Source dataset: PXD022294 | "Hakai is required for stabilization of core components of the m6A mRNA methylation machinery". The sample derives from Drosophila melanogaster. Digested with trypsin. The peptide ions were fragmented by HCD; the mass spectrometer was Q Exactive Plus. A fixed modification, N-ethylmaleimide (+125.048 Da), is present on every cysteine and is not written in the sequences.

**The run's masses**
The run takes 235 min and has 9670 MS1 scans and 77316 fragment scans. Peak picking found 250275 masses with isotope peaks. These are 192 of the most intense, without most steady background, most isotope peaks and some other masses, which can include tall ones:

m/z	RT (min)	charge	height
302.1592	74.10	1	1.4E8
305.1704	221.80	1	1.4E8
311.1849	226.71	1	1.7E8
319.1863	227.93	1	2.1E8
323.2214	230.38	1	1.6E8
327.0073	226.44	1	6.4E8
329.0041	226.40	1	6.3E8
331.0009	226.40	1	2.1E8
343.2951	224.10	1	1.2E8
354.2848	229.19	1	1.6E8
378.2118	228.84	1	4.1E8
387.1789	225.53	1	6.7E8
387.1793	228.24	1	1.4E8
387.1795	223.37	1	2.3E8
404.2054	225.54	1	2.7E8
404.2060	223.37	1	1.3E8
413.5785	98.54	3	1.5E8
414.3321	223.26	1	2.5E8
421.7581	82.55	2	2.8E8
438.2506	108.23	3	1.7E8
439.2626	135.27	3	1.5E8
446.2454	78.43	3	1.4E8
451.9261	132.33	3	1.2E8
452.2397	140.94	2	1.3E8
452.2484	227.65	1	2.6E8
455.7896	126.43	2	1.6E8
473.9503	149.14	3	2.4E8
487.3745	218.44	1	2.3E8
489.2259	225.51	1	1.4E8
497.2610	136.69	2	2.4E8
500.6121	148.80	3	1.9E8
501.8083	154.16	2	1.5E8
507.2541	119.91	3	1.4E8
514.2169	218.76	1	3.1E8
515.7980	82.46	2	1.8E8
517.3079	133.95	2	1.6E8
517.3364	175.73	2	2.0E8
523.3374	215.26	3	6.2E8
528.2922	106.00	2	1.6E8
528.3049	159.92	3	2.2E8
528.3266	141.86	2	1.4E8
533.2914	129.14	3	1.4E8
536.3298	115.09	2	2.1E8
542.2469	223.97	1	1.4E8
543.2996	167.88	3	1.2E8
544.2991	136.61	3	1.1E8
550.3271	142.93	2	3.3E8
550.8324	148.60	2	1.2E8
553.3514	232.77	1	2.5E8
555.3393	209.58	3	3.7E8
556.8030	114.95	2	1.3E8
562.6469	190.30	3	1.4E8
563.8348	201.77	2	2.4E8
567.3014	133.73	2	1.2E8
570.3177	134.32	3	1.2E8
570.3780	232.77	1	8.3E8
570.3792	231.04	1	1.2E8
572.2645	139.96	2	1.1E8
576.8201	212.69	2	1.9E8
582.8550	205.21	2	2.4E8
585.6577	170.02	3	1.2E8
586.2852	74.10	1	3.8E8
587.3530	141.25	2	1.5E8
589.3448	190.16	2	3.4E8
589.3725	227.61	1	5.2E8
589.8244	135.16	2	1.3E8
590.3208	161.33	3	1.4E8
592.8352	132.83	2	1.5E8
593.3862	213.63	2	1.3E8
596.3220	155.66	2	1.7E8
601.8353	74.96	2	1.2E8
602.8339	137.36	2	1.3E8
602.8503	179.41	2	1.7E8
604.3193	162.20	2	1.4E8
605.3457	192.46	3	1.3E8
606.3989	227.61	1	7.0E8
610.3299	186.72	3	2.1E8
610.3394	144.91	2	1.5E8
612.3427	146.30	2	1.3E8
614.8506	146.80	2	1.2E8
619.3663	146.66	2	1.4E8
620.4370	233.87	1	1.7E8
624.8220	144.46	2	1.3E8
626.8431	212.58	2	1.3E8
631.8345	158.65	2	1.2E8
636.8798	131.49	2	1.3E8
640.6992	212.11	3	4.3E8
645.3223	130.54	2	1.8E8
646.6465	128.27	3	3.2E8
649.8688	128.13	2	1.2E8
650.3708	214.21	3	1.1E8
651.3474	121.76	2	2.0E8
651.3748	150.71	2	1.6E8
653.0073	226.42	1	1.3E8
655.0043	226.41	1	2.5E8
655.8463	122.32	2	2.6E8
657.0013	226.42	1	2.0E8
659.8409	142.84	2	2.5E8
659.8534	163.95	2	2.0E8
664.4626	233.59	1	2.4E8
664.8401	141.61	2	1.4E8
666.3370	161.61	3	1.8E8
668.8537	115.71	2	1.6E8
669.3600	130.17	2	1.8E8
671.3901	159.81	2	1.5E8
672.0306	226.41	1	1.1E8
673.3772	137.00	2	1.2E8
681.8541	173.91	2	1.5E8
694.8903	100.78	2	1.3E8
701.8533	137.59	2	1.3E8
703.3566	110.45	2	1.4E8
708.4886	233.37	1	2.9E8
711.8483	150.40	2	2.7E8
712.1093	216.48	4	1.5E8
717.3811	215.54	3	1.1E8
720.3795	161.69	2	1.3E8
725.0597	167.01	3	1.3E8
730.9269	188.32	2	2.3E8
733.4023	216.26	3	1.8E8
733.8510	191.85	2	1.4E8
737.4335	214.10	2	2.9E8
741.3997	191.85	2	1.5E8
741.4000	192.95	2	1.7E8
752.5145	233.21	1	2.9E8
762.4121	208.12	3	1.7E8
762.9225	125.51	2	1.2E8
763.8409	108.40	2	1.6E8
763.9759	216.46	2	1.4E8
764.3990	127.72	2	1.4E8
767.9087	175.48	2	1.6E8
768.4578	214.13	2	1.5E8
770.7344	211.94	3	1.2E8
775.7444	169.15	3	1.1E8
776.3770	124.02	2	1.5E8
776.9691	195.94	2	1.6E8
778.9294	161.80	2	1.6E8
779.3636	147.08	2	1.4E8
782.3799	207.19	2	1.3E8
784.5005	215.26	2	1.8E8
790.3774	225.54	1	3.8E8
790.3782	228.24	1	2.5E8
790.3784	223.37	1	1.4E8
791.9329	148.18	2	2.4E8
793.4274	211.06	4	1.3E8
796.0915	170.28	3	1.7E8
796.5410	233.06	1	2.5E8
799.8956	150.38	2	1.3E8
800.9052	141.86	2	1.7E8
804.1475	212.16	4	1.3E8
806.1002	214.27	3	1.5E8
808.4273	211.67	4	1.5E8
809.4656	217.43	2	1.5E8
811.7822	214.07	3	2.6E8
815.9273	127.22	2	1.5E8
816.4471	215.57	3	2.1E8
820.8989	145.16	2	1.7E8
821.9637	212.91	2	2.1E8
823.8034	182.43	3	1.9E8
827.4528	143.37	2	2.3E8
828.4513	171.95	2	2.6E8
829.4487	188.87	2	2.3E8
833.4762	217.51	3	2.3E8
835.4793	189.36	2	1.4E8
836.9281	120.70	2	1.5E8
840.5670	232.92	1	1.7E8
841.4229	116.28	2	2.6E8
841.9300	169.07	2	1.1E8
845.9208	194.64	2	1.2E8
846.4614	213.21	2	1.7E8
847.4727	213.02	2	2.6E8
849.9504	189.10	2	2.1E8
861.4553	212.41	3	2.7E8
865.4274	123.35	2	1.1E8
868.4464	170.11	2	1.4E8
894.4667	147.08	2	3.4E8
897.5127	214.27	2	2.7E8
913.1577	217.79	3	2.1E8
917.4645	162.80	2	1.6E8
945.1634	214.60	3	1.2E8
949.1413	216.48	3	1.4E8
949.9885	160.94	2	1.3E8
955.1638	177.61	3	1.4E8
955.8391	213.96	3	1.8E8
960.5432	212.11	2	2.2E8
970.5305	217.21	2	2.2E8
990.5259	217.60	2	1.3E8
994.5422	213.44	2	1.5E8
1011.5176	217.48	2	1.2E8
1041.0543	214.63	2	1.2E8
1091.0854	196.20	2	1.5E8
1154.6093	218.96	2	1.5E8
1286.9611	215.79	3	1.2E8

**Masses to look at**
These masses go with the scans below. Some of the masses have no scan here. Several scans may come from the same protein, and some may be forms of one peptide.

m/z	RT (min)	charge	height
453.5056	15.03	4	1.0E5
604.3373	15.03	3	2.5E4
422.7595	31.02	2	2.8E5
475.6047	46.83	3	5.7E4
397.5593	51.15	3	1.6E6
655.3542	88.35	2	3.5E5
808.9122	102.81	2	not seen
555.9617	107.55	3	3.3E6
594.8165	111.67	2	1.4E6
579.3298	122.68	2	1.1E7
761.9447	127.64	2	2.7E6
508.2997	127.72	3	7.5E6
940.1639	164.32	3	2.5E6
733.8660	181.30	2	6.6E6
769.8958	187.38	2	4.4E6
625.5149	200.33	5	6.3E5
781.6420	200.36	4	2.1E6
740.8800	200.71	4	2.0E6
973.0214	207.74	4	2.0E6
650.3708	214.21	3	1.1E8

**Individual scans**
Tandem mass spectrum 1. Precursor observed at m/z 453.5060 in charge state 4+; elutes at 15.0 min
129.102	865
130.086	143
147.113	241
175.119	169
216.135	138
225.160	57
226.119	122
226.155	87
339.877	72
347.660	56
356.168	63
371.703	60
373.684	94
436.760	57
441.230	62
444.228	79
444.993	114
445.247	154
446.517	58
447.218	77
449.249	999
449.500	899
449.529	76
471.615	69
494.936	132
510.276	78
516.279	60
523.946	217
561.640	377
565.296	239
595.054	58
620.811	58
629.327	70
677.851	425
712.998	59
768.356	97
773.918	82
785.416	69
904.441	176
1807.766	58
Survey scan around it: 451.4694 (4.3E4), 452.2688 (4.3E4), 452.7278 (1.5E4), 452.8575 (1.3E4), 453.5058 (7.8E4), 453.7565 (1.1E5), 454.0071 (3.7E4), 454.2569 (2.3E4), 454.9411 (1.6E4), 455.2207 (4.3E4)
Candidates: {"KISKPQPKPQSENTTK": "confident, 99%"}
Source protein: Muscle-specific protein 300 kDa, isoform G (Msp300, M9MRJ4)
Fragment matches:
129.102	865	y1-H2O
130.086	143	y1-NH3
147.113	241	y1
175.119	169	unknown
216.135	138	internal-SK
225.160	57	b2-NH3
226.119	122	internal-PQ
226.155	87	internal-KP
339.877	72	unknown
347.660	56	unknown
356.168	63	unknown
371.703	60	unknown
373.684	94	unknown
436.760	57	unknown
441.230	62	unknown
444.228	79	unknown
444.993	114	unknown
445.247	154	unknown
446.517	58	unknown
447.218	77	unknown
449.249	999	parent-NH3^4+
449.500	899	parent-NH3^4+ iso1
449.529	76	unknown
471.615	69	unknown
494.936	132	y13^3+
510.276	78	unknown
516.279	60	unknown
523.946	217	y14^3+
561.640	377	y15^3+
565.296	239	y10^2+
595.054	58	unknown
620.811	58	y11-NH3^2+
629.327	70	y11^2+
677.851	425	y12^2+
712.998	59	unknown
768.356	97	unknown
773.918	82	b14-NH3^2+
785.416	69	y14^2+
904.441	176	y8
1807.766	58	unknown

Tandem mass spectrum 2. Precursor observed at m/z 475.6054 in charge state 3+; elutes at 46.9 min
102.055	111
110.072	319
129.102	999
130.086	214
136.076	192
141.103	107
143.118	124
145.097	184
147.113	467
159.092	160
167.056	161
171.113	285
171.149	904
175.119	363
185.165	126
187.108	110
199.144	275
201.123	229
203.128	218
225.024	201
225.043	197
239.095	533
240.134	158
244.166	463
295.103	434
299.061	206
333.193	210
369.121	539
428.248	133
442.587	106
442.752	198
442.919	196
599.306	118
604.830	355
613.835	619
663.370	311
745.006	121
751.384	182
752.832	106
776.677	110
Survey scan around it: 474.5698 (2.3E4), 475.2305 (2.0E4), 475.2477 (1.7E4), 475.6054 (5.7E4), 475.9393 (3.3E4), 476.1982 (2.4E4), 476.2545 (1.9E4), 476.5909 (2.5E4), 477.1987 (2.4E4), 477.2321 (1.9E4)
Candidates: {"VVELEKKPEEPK": "probable, 95%"}
Source protein: Muscle-specific protein 300 kDa, isoform G (Msp300, M9MRJ4)
Fragment matches:
102.055	111	E immonium
110.072	319	unknown
129.102	999	y1-H2O
130.086	214	y1-NH3
136.076	192	unknown
141.103	107	unknown
143.118	124	unknown
145.097	184	unknown
147.113	467	y1
159.092	160	unknown
167.056	161	unknown
171.113	285	unknown
171.149	904	a2
175.119	363	unknown
185.165	126	unknown
187.108	110	y3^2+
199.144	275	b2
201.123	229	unknown
203.128	218	unknown
225.024	201	unknown
225.043	197	unknown
239.095	533	unknown
240.134	158	unknown
244.166	463	y2
295.103	434	unknown
299.061	206	unknown
333.193	210	unknown
369.121	539	unknown
428.248	133	y7^2+
442.587	106	unknown
442.752	198	unknown
442.919	196	unknown
599.306	118	y5
604.830	355	y10-H2O^2+
613.835	619	y10^2+
663.370	311	y11^2+
745.006	121	unknown
751.384	182	unknown
752.832	106	unknown
776.677	110	unknown

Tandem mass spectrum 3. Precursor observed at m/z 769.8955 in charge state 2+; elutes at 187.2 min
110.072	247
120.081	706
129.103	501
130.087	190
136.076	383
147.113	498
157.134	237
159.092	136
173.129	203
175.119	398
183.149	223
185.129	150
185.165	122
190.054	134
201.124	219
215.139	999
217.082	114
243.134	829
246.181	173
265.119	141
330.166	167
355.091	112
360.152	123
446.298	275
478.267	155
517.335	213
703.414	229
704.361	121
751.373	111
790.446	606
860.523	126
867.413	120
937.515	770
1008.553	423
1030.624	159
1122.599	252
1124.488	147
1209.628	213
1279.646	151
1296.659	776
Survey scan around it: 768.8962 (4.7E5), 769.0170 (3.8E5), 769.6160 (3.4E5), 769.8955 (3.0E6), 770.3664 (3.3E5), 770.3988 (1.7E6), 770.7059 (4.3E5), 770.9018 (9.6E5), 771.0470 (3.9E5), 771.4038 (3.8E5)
Candidates: {"LESSNAFSWASLVK": "confident, 99%"}
Source protein: Muscle-specific protein 300 kDa, isoform G (Msp300, M9MRJ4)
Fragment matches:
110.072	247	unknown
120.081	706	F immonium
129.103	501	y1-H2O
130.087	190	y1-NH3
136.076	383	unknown
147.113	498	y1
157.134	237	unknown
159.092	136	W immonium
173.129	203	internal-SL-CO
175.119	398	unknown
183.149	223	unknown
185.129	150	unknown
185.165	122	unknown
190.054	134	unknown
201.124	219	internal-SL
215.139	999	a2
217.082	114	internal-ES
243.134	829	b2
246.181	173	y2
265.119	141	unknown
330.166	167	b3
355.091	112	unknown
360.152	123	internal-SSNA
446.298	275	y4
478.267	155	unknown
517.335	213	y5
703.414	229	y6
704.361	121	unknown
751.373	111	unknown
790.446	606	y7
860.523	126	unknown
867.413	120	unknown
937.515	770	y8
1008.553	423	y9
1030.624	159	unknown
1122.599	252	y10
1124.488	147	unknown
1209.628	213	y11
1279.646	151	unknown
1296.659	776	y12

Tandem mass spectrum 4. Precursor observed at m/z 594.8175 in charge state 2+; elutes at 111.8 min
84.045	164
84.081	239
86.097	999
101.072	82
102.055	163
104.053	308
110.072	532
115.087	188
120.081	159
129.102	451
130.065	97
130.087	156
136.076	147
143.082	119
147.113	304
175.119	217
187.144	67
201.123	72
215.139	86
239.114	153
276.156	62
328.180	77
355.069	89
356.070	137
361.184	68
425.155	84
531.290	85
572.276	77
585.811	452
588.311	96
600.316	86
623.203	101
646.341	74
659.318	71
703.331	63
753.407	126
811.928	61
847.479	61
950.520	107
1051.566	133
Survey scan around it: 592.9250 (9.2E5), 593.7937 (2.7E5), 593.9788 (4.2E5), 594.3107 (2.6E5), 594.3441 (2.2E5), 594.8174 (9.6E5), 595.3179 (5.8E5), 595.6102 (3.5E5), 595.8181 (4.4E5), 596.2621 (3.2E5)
Candidates: {"HTVDFISLEK": "probable, 90%"}
Source protein: Muscle-specific protein 300 kDa, isoform G (Msp300, M9MRJ4)
Fragment matches:
84.045	164	E-H2O immonium
84.081	239	K-NH3 immonium
86.097	999	L/I immonium
101.072	82	unknown
102.055	163	E immonium
104.053	308	unknown
110.072	532	H immonium
115.087	188	unknown
120.081	159	F immonium
129.102	451	y1-H2O
130.065	97	unknown
130.087	156	y1-NH3
136.076	147	unknown
143.082	119	unknown
147.113	304	y1
175.119	217	unknown
187.144	67	unknown
201.123	72	internal-TV
215.139	86	unknown
239.114	153	b2
276.156	62	y2
328.180	77	unknown
355.069	89	unknown
356.070	137	unknown
361.184	68	unknown
425.155	84	unknown
531.290	85	unknown
572.276	77	unknown
585.811	452	parent-H2O^2+
588.311	96	unknown
600.316	86	unknown
623.203	101	unknown
646.341	74	unknown
659.318	71	unknown
703.331	63	unknown
753.407	126	unknown
811.928	61	unknown
847.479	61	unknown
950.520	107	y8
1051.566	133	y9

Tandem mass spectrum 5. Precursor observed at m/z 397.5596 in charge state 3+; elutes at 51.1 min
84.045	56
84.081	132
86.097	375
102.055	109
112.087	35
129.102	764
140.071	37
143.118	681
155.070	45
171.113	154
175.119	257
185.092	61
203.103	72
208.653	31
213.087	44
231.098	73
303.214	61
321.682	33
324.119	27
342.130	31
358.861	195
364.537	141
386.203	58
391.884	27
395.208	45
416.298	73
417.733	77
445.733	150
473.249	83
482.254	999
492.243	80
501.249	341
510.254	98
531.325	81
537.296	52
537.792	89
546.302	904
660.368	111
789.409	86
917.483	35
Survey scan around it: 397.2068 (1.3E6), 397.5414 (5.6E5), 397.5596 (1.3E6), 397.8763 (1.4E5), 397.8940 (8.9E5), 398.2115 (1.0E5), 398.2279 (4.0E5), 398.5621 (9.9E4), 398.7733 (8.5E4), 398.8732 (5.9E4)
Candidates: {"VKEQIRFDR": "likely, 75%"}
Source protein: Muscle-specific protein 300 kDa, isoform G (Msp300, M9MRJ4), if the peptide is right
Fragment matches:
84.045	56	E-H2O immonium
84.081	132	K-NH3 immonium
86.097	375	L/I immonium
102.055	109	E immonium
112.087	35	R-NH3 immonium
129.102	764	unknown
140.071	37	unknown
143.118	681	unknown
155.070	45	unknown
171.113	154	unknown
175.119	257	y1
185.092	61	unknown
203.103	72	unknown
208.653	31	unknown
213.087	44	unknown
231.098	73	unknown
303.214	61	unknown
321.682	33	unknown
324.119	27	unknown
342.130	31	unknown
358.861	195	unknown
364.537	141	y8^3+
386.203	58	internal-KEQ
391.884	27	parent-NH3^3+
395.208	45	unknown
416.298	73	unknown
417.733	77	y6^2+
445.733	150	unknown
473.249	83	y7-H2O^2+
482.254	999	y7^2+
492.243	80	unknown
501.249	341	unknown
510.254	98	unknown
531.325	81	unknown
537.296	52	y8-H2O^2+
537.792	89	y8-NH3^2+
546.302	904	y8^2+
660.368	111	unknown
789.409	86	unknown
917.483	35	unknown
Likely interfering peptide: GLETEEDIKR, 3+, precursor 397.21. Ions: b2 171.11, y2 303.21, y3 416.30, y4 531.33, y5 660.37, y6 789.41

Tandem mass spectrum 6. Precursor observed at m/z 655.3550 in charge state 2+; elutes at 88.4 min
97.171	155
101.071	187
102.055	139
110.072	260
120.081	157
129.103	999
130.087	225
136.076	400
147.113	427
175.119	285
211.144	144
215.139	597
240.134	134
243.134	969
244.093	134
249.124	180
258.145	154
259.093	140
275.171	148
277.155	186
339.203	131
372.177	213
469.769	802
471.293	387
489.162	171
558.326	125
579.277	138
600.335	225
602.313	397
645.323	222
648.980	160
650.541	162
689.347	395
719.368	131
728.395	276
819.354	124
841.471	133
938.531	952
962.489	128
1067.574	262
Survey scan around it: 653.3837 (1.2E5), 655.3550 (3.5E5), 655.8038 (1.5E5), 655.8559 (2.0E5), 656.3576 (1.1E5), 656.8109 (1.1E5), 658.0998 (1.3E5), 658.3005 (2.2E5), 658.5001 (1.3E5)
Candidates: {"LEEPLQEPVQK": "confident, 99%"}
Source protein: Muscle-specific protein 300 kDa, isoform G (Msp300, M9MRJ4)
Fragment matches:
97.171	155	unknown
101.071	187	Q immonium
102.055	139	E immonium
110.072	260	unknown
120.081	157	unknown
129.103	999	y1-H2O
130.087	225	y1-NH3
136.076	400	unknown
147.113	427	y1
175.119	285	unknown
211.144	144	internal-PL
215.139	597	a2
240.134	134	unknown
243.134	969	b2
244.093	134	unknown
249.124	180	unknown
258.145	154	y2-NH3
259.093	140	internal-EE
275.171	148	y2
277.155	186	unknown
339.203	131	internal-PLQ
372.177	213	b3
469.769	802	y8^2+
471.293	387	y4
489.162	171	unknown
558.326	125	unknown
579.277	138	unknown
600.335	225	y5
602.313	397	unknown
645.323	222	unknown
648.980	160	unknown
650.541	162	unknown
689.347	395	unknown
719.368	131	unknown
728.395	276	y6
819.354	124	unknown
841.471	133	y7
938.531	952	y8
962.489	128	unknown
1067.574	262	y9

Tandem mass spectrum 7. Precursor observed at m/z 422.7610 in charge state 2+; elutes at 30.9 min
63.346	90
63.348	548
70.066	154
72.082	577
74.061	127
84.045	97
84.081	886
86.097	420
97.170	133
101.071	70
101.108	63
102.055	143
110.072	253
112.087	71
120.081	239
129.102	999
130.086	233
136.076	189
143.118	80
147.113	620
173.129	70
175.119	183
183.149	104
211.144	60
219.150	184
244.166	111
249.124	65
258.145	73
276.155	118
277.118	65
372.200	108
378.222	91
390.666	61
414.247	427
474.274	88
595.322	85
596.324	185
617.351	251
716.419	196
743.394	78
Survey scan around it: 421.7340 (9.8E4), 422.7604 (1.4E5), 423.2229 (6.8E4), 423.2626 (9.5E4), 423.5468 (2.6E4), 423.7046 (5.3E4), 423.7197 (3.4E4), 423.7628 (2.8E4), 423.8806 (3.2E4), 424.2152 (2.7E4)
Candidates: {"KVVELEK": "probable, 95%"}
Source protein: Muscle-specific protein 300 kDa, isoform G (Msp300, M9MRJ4)
Fragment matches:
63.346	90	unknown
63.348	548	unknown
70.066	154	unknown
72.082	577	V immonium
74.061	127	unknown
84.045	97	E-H2O immonium
84.081	886	K-NH3 immonium
86.097	420	L/I immonium
97.170	133	unknown
101.071	70	unknown
101.108	63	a1
102.055	143	E immonium
110.072	253	unknown
112.087	71	unknown
120.081	239	unknown
129.102	999	y1-H2O
130.086	233	y1-NH3
136.076	189	unknown
143.118	80	unknown
147.113	620	y1
173.129	70	unknown
175.119	183	unknown
183.149	104	unknown
211.144	60	b2-NH3
219.150	184	unknown
244.166	111	unknown
249.124	65	unknown
258.145	73	y2-H2O
276.155	118	y2
277.118	65	unknown
372.200	108	unknown
378.222	91	unknown
390.666	61	unknown
414.247	427	parent-NH3^2+
474.274	88	unknown
595.322	85	unknown
596.324	185	unknown
617.351	251	y5
716.419	196	y6
743.394	78	unknown

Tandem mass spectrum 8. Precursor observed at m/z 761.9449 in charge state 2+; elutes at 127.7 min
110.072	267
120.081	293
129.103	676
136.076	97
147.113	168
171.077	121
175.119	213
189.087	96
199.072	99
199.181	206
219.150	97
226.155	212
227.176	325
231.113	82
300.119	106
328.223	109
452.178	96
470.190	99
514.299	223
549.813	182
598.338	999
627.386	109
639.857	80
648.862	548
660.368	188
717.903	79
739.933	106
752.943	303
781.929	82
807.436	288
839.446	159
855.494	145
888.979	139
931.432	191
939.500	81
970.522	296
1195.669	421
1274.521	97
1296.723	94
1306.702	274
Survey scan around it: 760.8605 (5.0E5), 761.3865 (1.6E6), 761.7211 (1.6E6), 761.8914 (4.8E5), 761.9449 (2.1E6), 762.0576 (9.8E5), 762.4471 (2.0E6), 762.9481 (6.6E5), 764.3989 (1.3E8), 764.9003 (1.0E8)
Candidates: {"LLTPKDEVLPIER": "confident, 99%"}
Source protein: Muscle-specific protein 300 kDa, isoform G (Msp300, M9MRJ4)
Fragment matches:
110.072	267	unknown
120.081	293	unknown
129.103	676	unknown
136.076	97	unknown
147.113	168	unknown
171.077	121	unknown
175.119	213	y1
189.087	96	unknown
199.072	99	unknown
199.181	206	a2
219.150	97	unknown
226.155	212	internal-PK
227.176	325	b2
231.113	82	unknown
300.119	106	unknown
328.223	109	b3
452.178	96	unknown
470.190	99	unknown
514.299	223	y4
549.813	182	y9^2+
598.338	999	y10^2+
627.386	109	y5
639.857	80	y11-H2O^2+
648.862	548	y11^2+
660.368	188	unknown
717.903	79	unknown
739.933	106	unknown
752.943	303	parent-H2O^2+
781.929	82	unknown
807.436	288	unknown
839.446	159	unknown
855.494	145	y7
888.979	139	unknown
931.432	191	unknown
939.500	81	unknown
970.522	296	y8
1195.669	421	y10
1274.521	97	unknown
1296.723	94	y11
1306.702	274	unknown

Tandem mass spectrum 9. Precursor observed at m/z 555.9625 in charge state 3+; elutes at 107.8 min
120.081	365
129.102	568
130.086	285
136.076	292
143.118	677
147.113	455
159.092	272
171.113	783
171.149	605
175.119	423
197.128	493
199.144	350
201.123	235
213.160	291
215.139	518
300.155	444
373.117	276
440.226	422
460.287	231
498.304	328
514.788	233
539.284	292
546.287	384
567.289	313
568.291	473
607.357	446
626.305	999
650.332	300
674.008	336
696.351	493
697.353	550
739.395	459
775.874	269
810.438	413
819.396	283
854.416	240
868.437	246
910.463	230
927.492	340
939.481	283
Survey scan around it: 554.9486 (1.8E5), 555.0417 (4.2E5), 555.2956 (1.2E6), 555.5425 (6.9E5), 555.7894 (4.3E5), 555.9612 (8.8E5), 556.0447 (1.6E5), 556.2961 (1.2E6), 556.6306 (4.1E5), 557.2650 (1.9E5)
Candidates: {"RPGEWIDNTVTHIK": "probable, 90%"}
Source protein: Muscle-specific protein 300 kDa, isoform G (Msp300, M9MRJ4)
Fragment matches:
120.081	365	unknown
129.102	568	y1-H2O
130.086	285	y1-NH3
136.076	292	unknown
143.118	677	unknown
147.113	455	y1
159.092	272	W immonium
171.113	783	unknown
171.149	605	unknown
175.119	423	unknown
197.128	493	unknown
199.144	350	unknown
201.123	235	unknown
213.160	291	unknown
215.139	518	unknown
300.155	444	unknown
373.117	276	unknown
440.226	422	b4
460.287	231	unknown
498.304	328	y4
514.788	233	unknown
539.284	292	unknown
546.287	384	unknown
567.289	313	unknown
568.291	473	unknown
607.357	446	unknown
626.305	999	b5
650.332	300	unknown
674.008	336	unknown
696.351	493	unknown
697.353	550	unknown
739.395	459	b6
775.874	269	unknown
810.438	413	unknown
819.396	283	unknown
854.416	240	b7
868.437	246	unknown
910.463	230	y8-NH3
927.492	340	y8
939.481	283	unknown

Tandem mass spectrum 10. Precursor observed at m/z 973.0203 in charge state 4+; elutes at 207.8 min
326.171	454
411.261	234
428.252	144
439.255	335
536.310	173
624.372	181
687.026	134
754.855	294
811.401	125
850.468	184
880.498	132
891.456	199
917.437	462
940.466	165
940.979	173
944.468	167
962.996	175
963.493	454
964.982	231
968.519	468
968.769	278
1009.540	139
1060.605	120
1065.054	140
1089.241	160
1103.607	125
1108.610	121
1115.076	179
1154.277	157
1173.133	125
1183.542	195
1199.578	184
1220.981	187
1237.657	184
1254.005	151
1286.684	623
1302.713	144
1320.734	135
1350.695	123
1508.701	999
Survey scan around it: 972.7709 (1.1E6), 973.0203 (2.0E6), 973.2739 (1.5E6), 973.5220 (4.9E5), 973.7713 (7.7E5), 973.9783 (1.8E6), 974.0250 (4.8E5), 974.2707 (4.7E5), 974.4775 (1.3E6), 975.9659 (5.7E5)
Candidates: {"KVAEPVPEPLKEETLVEEVVEEKPIVEVSVVDDSK selected as M+1": "probable, 90%"}
Source protein: Muscle-specific protein 300 kDa, isoform G (Msp300, M9MRJ4)
Fragment matches:
326.171	454	internal-EPV
411.261	234	unknown
428.252	144	b4
439.255	335	internal-PIVE
536.310	173	unknown
624.372	181	b6
687.026	134	unknown
754.855	294	unknown
811.401	125	unknown
850.468	184	b8
880.498	132	b16^2+
891.456	199	unknown
917.437	462	unknown
940.466	165	unknown
940.979	173	unknown
944.468	167	unknown
962.996	175	unknown
963.493	454	unknown
964.982	231	unknown
968.519	468	parent-NH3^4+
968.769	278	parent-NH3^4+ iso1
1009.540	139	b18^2+
1060.605	120	b10
1065.054	140	y19^2+
1089.241	160	unknown
1103.607	125	unknown
1108.610	121	b20^2+
1115.076	179	unknown
1154.277	157	y31^3+
1173.133	125	b21^2+
1183.542	195	unknown
1199.578	184	unknown
1220.981	187	y33^3+
1237.657	184	b22^2+
1254.005	151	y34^3+
1286.684	623	y12
1302.713	144	unknown
1320.734	135	unknown
1350.695	123	y24^2+
1508.701	999	unknown

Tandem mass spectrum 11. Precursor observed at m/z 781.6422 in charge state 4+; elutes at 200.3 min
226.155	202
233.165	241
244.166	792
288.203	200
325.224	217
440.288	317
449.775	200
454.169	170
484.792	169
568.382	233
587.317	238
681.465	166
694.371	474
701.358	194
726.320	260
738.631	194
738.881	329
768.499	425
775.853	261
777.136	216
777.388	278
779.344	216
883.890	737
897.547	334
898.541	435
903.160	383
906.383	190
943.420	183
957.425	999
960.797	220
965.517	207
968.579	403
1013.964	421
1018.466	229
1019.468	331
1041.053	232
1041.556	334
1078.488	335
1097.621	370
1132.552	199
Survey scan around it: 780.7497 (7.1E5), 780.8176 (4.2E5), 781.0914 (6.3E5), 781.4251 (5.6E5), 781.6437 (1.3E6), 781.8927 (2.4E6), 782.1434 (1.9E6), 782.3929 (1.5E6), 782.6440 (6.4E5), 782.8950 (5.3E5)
Candidates: {"GDSGHSWSSVVSHQVTDFIEAESIKPVPK": "probable, 90%"}
Source protein: Muscle-specific protein 300 kDa, isoform G (Msp300, M9MRJ4)
Fragment matches:
226.155	202	y2-H2O
233.165	241	unknown
244.166	792	y2
288.203	200	unknown
325.224	217	y3-H2O
440.288	317	y4
449.775	200	unknown
454.169	170	b5
484.792	169	y9^2+
568.382	233	y5
587.317	238	unknown
681.465	166	y6
694.371	474	unknown
701.358	194	unknown
726.320	260	b14^2+
738.631	194	y27^4+
738.881	329	y27^4+ iso1
768.499	425	y7
775.853	261	b15^2+
777.136	216	parent-H2O^4+
777.388	278	parent-NH3^4+
779.344	216	unknown
883.890	737	b17^2+
897.547	334	y8
898.541	435	unknown
903.160	383	unknown
906.383	190	unknown
943.420	183	unknown
957.425	999	b18^2+
960.797	220	b27^3+
965.517	207	unknown
968.579	403	y9
1013.964	421	b19^2+
1018.466	229	unknown
1019.468	331	unknown
1041.053	232	unknown
1041.556	334	unknown
1078.488	335	b20^2+
1097.621	370	y10
1132.552	199	unknown

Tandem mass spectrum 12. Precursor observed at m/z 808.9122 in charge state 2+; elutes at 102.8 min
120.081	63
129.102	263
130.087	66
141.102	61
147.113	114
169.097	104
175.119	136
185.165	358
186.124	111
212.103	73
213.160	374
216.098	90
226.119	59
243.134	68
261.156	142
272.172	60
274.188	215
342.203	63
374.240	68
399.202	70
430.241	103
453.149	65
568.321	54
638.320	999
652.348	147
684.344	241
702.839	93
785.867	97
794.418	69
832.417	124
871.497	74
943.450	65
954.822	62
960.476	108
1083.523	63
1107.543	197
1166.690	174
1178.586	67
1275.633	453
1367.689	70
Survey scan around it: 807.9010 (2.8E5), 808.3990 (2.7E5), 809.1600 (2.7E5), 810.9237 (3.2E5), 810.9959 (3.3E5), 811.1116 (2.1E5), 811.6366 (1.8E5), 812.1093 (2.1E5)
Candidates: {"VLEPAFQNSQEINK": "probable, 90%"}
Source protein: Muscle-specific protein 300 kDa, isoform G (Msp300, M9MRJ4)
Fragment matches:
120.081	63	F immonium
129.102	263	y1-H2O
130.087	66	y1-NH3
141.102	61	internal-PA-CO
147.113	114	y1
169.097	104	internal-PA
175.119	136	unknown
185.165	358	a2
186.124	111	unknown
212.103	73	unknown
213.160	374	b2
216.098	90	internal-SQ
226.119	59	unknown
243.134	68	internal-LE
261.156	142	y2
272.172	60	unknown
274.188	215	unknown
342.203	63	b3
374.240	68	y3
399.202	70	unknown
430.241	103	unknown
453.149	65	unknown
568.321	54	unknown
638.320	999	y11^2+
652.348	147	unknown
684.344	241	unknown
702.839	93	y12^2+
785.867	97	unknown
794.418	69	unknown
832.417	124	y7
871.497	74	unknown
943.450	65	y8-NH3
954.822	62	unknown
960.476	108	y8
1083.523	63	unknown
1107.543	197	y9
1166.690	174	unknown
1178.586	67	y10
1275.633	453	y11
1367.689	70	unknown

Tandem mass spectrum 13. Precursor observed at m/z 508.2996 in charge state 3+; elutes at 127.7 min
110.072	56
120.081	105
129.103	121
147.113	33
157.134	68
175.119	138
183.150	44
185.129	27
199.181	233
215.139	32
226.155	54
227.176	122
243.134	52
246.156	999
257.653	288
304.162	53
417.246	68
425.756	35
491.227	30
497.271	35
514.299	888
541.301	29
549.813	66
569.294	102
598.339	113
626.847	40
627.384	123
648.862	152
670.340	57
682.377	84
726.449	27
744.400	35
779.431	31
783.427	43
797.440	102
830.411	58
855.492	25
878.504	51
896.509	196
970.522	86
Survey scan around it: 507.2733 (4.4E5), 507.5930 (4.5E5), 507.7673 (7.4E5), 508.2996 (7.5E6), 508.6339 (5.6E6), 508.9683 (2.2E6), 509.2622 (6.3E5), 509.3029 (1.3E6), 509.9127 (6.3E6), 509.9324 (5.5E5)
Same neutral mass as scan 8, at another charge and at about the same time. Shared peaks include scan 8's y1, y4, y5, y7, y8, y9^2+, y10^2+ and y11^2+.
Candidates: {"LLTPKDEVLPIER": "confident, 99%"}
Source protein: Muscle-specific protein 300 kDa, isoform G (Msp300, M9MRJ4)
Fragment matches:
110.072	56	unknown
120.081	105	unknown
129.103	121	unknown
147.113	33	unknown
157.134	68	unknown
175.119	138	y1
183.150	44	unknown
185.129	27	unknown
199.181	233	a2
215.139	32	internal-LT
226.155	54	internal-PK
227.176	122	b2
243.134	52	internal-IE
246.156	999	unknown
257.653	288	y4^2+
304.162	53	y2
417.246	68	y3
425.756	35	unknown
491.227	30	unknown
497.271	35	y4-NH3
514.299	888	y4
541.301	29	y9-NH3^2+
549.813	66	y9^2+
569.294	102	internal-PKDEV
598.339	113	y10^2+
626.847	40	unknown
627.384	123	y5
648.862	152	y11^2+
670.340	57	unknown
682.377	84	internal-PKDEVL
726.449	27	y6
744.400	35	unknown
779.431	31	b7-H2O
783.427	43	unknown
797.440	102	b7
830.411	58	unknown
855.492	25	y7
878.504	51	b8-H2O
896.509	196	b8
970.522	86	y8

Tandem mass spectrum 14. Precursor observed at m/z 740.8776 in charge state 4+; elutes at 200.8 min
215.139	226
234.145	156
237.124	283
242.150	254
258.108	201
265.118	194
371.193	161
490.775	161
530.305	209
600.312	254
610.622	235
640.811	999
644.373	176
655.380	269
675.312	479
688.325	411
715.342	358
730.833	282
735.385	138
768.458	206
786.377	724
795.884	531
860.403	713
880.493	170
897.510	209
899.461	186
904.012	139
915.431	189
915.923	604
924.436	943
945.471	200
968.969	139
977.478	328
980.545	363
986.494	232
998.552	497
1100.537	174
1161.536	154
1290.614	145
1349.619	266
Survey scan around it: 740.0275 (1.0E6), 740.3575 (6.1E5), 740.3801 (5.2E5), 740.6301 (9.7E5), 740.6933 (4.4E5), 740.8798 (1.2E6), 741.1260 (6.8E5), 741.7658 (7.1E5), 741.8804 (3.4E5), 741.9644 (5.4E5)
Candidates: {"ANIDKIIETIQEIQSTSEEKPNNESK selected as M+2": "probable, 90%"}
Source protein: Muscle-specific protein 300 kDa, isoform G (Msp300, M9MRJ4)
Fragment matches:
215.139	226	internal-TI
234.145	156	y2
237.124	283	unknown
242.150	254	internal-IQ
258.108	201	internal-QE
265.118	194	unknown
371.193	161	internal-IQE
490.775	161	b9-H2O^2+
530.305	209	unknown
600.312	254	unknown
610.622	235	unknown
640.811	999	unknown
644.373	176	unknown
655.380	269	b6
675.312	479	y12^2+
688.325	411	y6
715.342	358	unknown
730.833	282	y13-NH3^2+
735.385	138	unknown
768.458	206	b7
786.377	724	unknown
795.884	531	y14^2+
860.403	713	y15^2+
880.493	170	unknown
897.510	209	b8
899.461	186	unknown
904.012	139	unknown
915.431	189	y16-H2O^2+
915.923	604	y16-NH3^2+
924.436	943	y16^2+
945.471	200	y8
968.969	139	unknown
977.478	328	unknown
980.545	363	b9-H2O
986.494	232	unknown
998.552	497	b9
1100.537	174	unknown
1161.536	154	y10
1290.614	145	unknown
1349.619	266	y12

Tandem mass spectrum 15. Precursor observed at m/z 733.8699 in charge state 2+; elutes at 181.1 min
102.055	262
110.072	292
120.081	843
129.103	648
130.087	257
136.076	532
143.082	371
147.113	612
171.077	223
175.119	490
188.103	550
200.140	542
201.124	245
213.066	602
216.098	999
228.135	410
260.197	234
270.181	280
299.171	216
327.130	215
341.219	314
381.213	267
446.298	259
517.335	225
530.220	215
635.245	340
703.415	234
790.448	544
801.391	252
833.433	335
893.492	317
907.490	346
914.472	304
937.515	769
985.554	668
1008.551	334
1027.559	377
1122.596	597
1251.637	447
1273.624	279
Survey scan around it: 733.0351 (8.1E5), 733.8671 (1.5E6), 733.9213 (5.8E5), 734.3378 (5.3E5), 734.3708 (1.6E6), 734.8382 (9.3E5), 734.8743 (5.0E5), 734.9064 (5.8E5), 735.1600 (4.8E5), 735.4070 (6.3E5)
Candidates: {"NTENAFSWASLVK": "confident, 99%"}
Source protein: Muscle-specific protein 300 kDa, isoform G (Msp300, M9MRJ4)
Fragment matches:
102.055	262	E immonium
110.072	292	unknown
120.081	843	F immonium
129.103	648	y1-H2O
130.087	257	y1-NH3
136.076	532	unknown
143.082	371	unknown
147.113	612	y1
171.077	223	unknown
175.119	490	unknown
188.103	550	a2
200.140	542	unknown
201.124	245	internal-SL
213.066	602	unknown
216.098	999	b2
228.135	410	unknown
260.197	234	unknown
270.181	280	unknown
299.171	216	unknown
327.130	215	b3-H2O
341.219	314	unknown
381.213	267	unknown
446.298	259	y4
517.335	225	y5
530.220	215	b5
635.245	340	unknown
703.415	234	y6
790.448	544	y7
801.391	252	unknown
833.433	335	unknown
893.492	317	unknown
907.490	346	unknown
914.472	304	unknown
937.515	769	y8
985.554	668	unknown
1008.551	334	y9
1027.559	377	unknown
1122.596	597	y10
1251.637	447	y11
1273.624	279	unknown

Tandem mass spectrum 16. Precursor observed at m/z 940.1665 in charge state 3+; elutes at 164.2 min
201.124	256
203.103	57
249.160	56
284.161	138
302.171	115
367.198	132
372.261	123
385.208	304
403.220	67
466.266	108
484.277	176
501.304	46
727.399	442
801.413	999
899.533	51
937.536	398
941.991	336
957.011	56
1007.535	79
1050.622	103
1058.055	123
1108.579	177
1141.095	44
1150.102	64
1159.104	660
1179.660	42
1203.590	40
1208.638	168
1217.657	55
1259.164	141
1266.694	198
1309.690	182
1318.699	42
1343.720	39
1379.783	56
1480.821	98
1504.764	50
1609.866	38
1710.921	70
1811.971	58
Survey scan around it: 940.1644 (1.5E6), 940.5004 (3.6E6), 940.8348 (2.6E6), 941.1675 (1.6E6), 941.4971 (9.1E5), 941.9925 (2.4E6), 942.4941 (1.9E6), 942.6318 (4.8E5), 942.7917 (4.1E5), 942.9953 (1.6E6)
Candidates: {"SITTVTTTTTTTETISELPIPEEPKK": "confident, 99%"}
Source protein: Muscle-specific protein 300 kDa, isoform G (Msp300, M9MRJ4)
Fragment matches:
201.124	256	b2
203.103	57	internal-TT
249.160	56	unknown
284.161	138	b3-H2O
302.171	115	b3
367.198	132	unknown
372.261	123	y3
385.208	304	b4-H2O
403.220	67	b4
466.266	108	unknown
484.277	176	b5-H2O
501.304	46	y4
727.399	442	y6
801.413	999	unknown
899.533	51	unknown
937.536	398	y8
941.991	336	unknown
957.011	56	y17^2+
1007.535	79	b10
1050.622	103	y9
1058.055	123	y19^2+
1108.579	177	b11
1141.095	44	unknown
1150.102	64	y21-H2O^2+
1159.104	660	y21^2+
1179.660	42	y10
1203.590	40	unknown
1208.638	168	y22^2+
1217.657	55	unknown
1259.164	141	y23^2+
1266.694	198	y11
1309.690	182	y24^2+
1318.699	42	unknown
1343.720	39	unknown
1379.783	56	y12
1480.821	98	y13
1504.764	50	unknown
1609.866	38	y14
1710.921	70	y15
1811.971	58	y16

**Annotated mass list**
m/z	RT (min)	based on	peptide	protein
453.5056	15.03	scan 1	KISKPQPKPQSENTTK	Msp300
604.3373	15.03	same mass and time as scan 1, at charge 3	KISKPQPKPQSENTTK	Msp300
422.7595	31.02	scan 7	KVVELEK	Msp300
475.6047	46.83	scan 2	VVELEKKPEEPK	Msp300
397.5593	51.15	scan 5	VKEQIRFDR (uncertain)	Msp300, if the peptide is right
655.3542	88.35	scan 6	LEEPLQEPVQK	Msp300
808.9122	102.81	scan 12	VLEPAFQNSQEINK	Msp300
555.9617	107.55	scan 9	RPGEWIDNTVTHIK	Msp300
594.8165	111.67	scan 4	HTVDFISLEK	Msp300
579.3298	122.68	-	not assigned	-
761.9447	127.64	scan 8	LLTPKDEVLPIER	Msp300
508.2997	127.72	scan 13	LLTPKDEVLPIER	Msp300
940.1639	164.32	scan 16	SITTVTTTTTTTETISELPIPEEPKK	Msp300
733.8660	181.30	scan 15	NTENAFSWASLVK	Msp300
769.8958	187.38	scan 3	LESSNAFSWASLVK	Msp300
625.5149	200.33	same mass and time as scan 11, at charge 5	GDSGHSWSSVVSHQVTDFIEAESIKPVPK	Msp300
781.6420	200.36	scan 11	GDSGHSWSSVVSHQVTDFIEAESIKPVPK	Msp300
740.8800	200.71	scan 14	ANIDKIIETIQEIQSTSEEKPNNESK selected as M+2	Msp300
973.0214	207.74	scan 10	KVAEPVPEPLKEETLVEEVVEEKPIVEVSVVDDSK selected as M+1	Msp300
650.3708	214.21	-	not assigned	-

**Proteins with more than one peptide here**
- Scans 1, 2, 3, 4, 6, 7, 8, 9, 10, 11, 12, 13, 14, 15 and 16: 14 peptides of Muscle-specific protein 300 kDa, isoform G (Msp300, M9MRJ4). These scans cover residues 3869-3896, 3961-3973, 4006-4021, 4113-4141, 4159-4169, 4217-4242, 4268-4302, 4328-4340, 4707-4732, 5071-5080, 5126-5138 and 5198-5211 of its 13540 residues. Scan 5 may belong here too.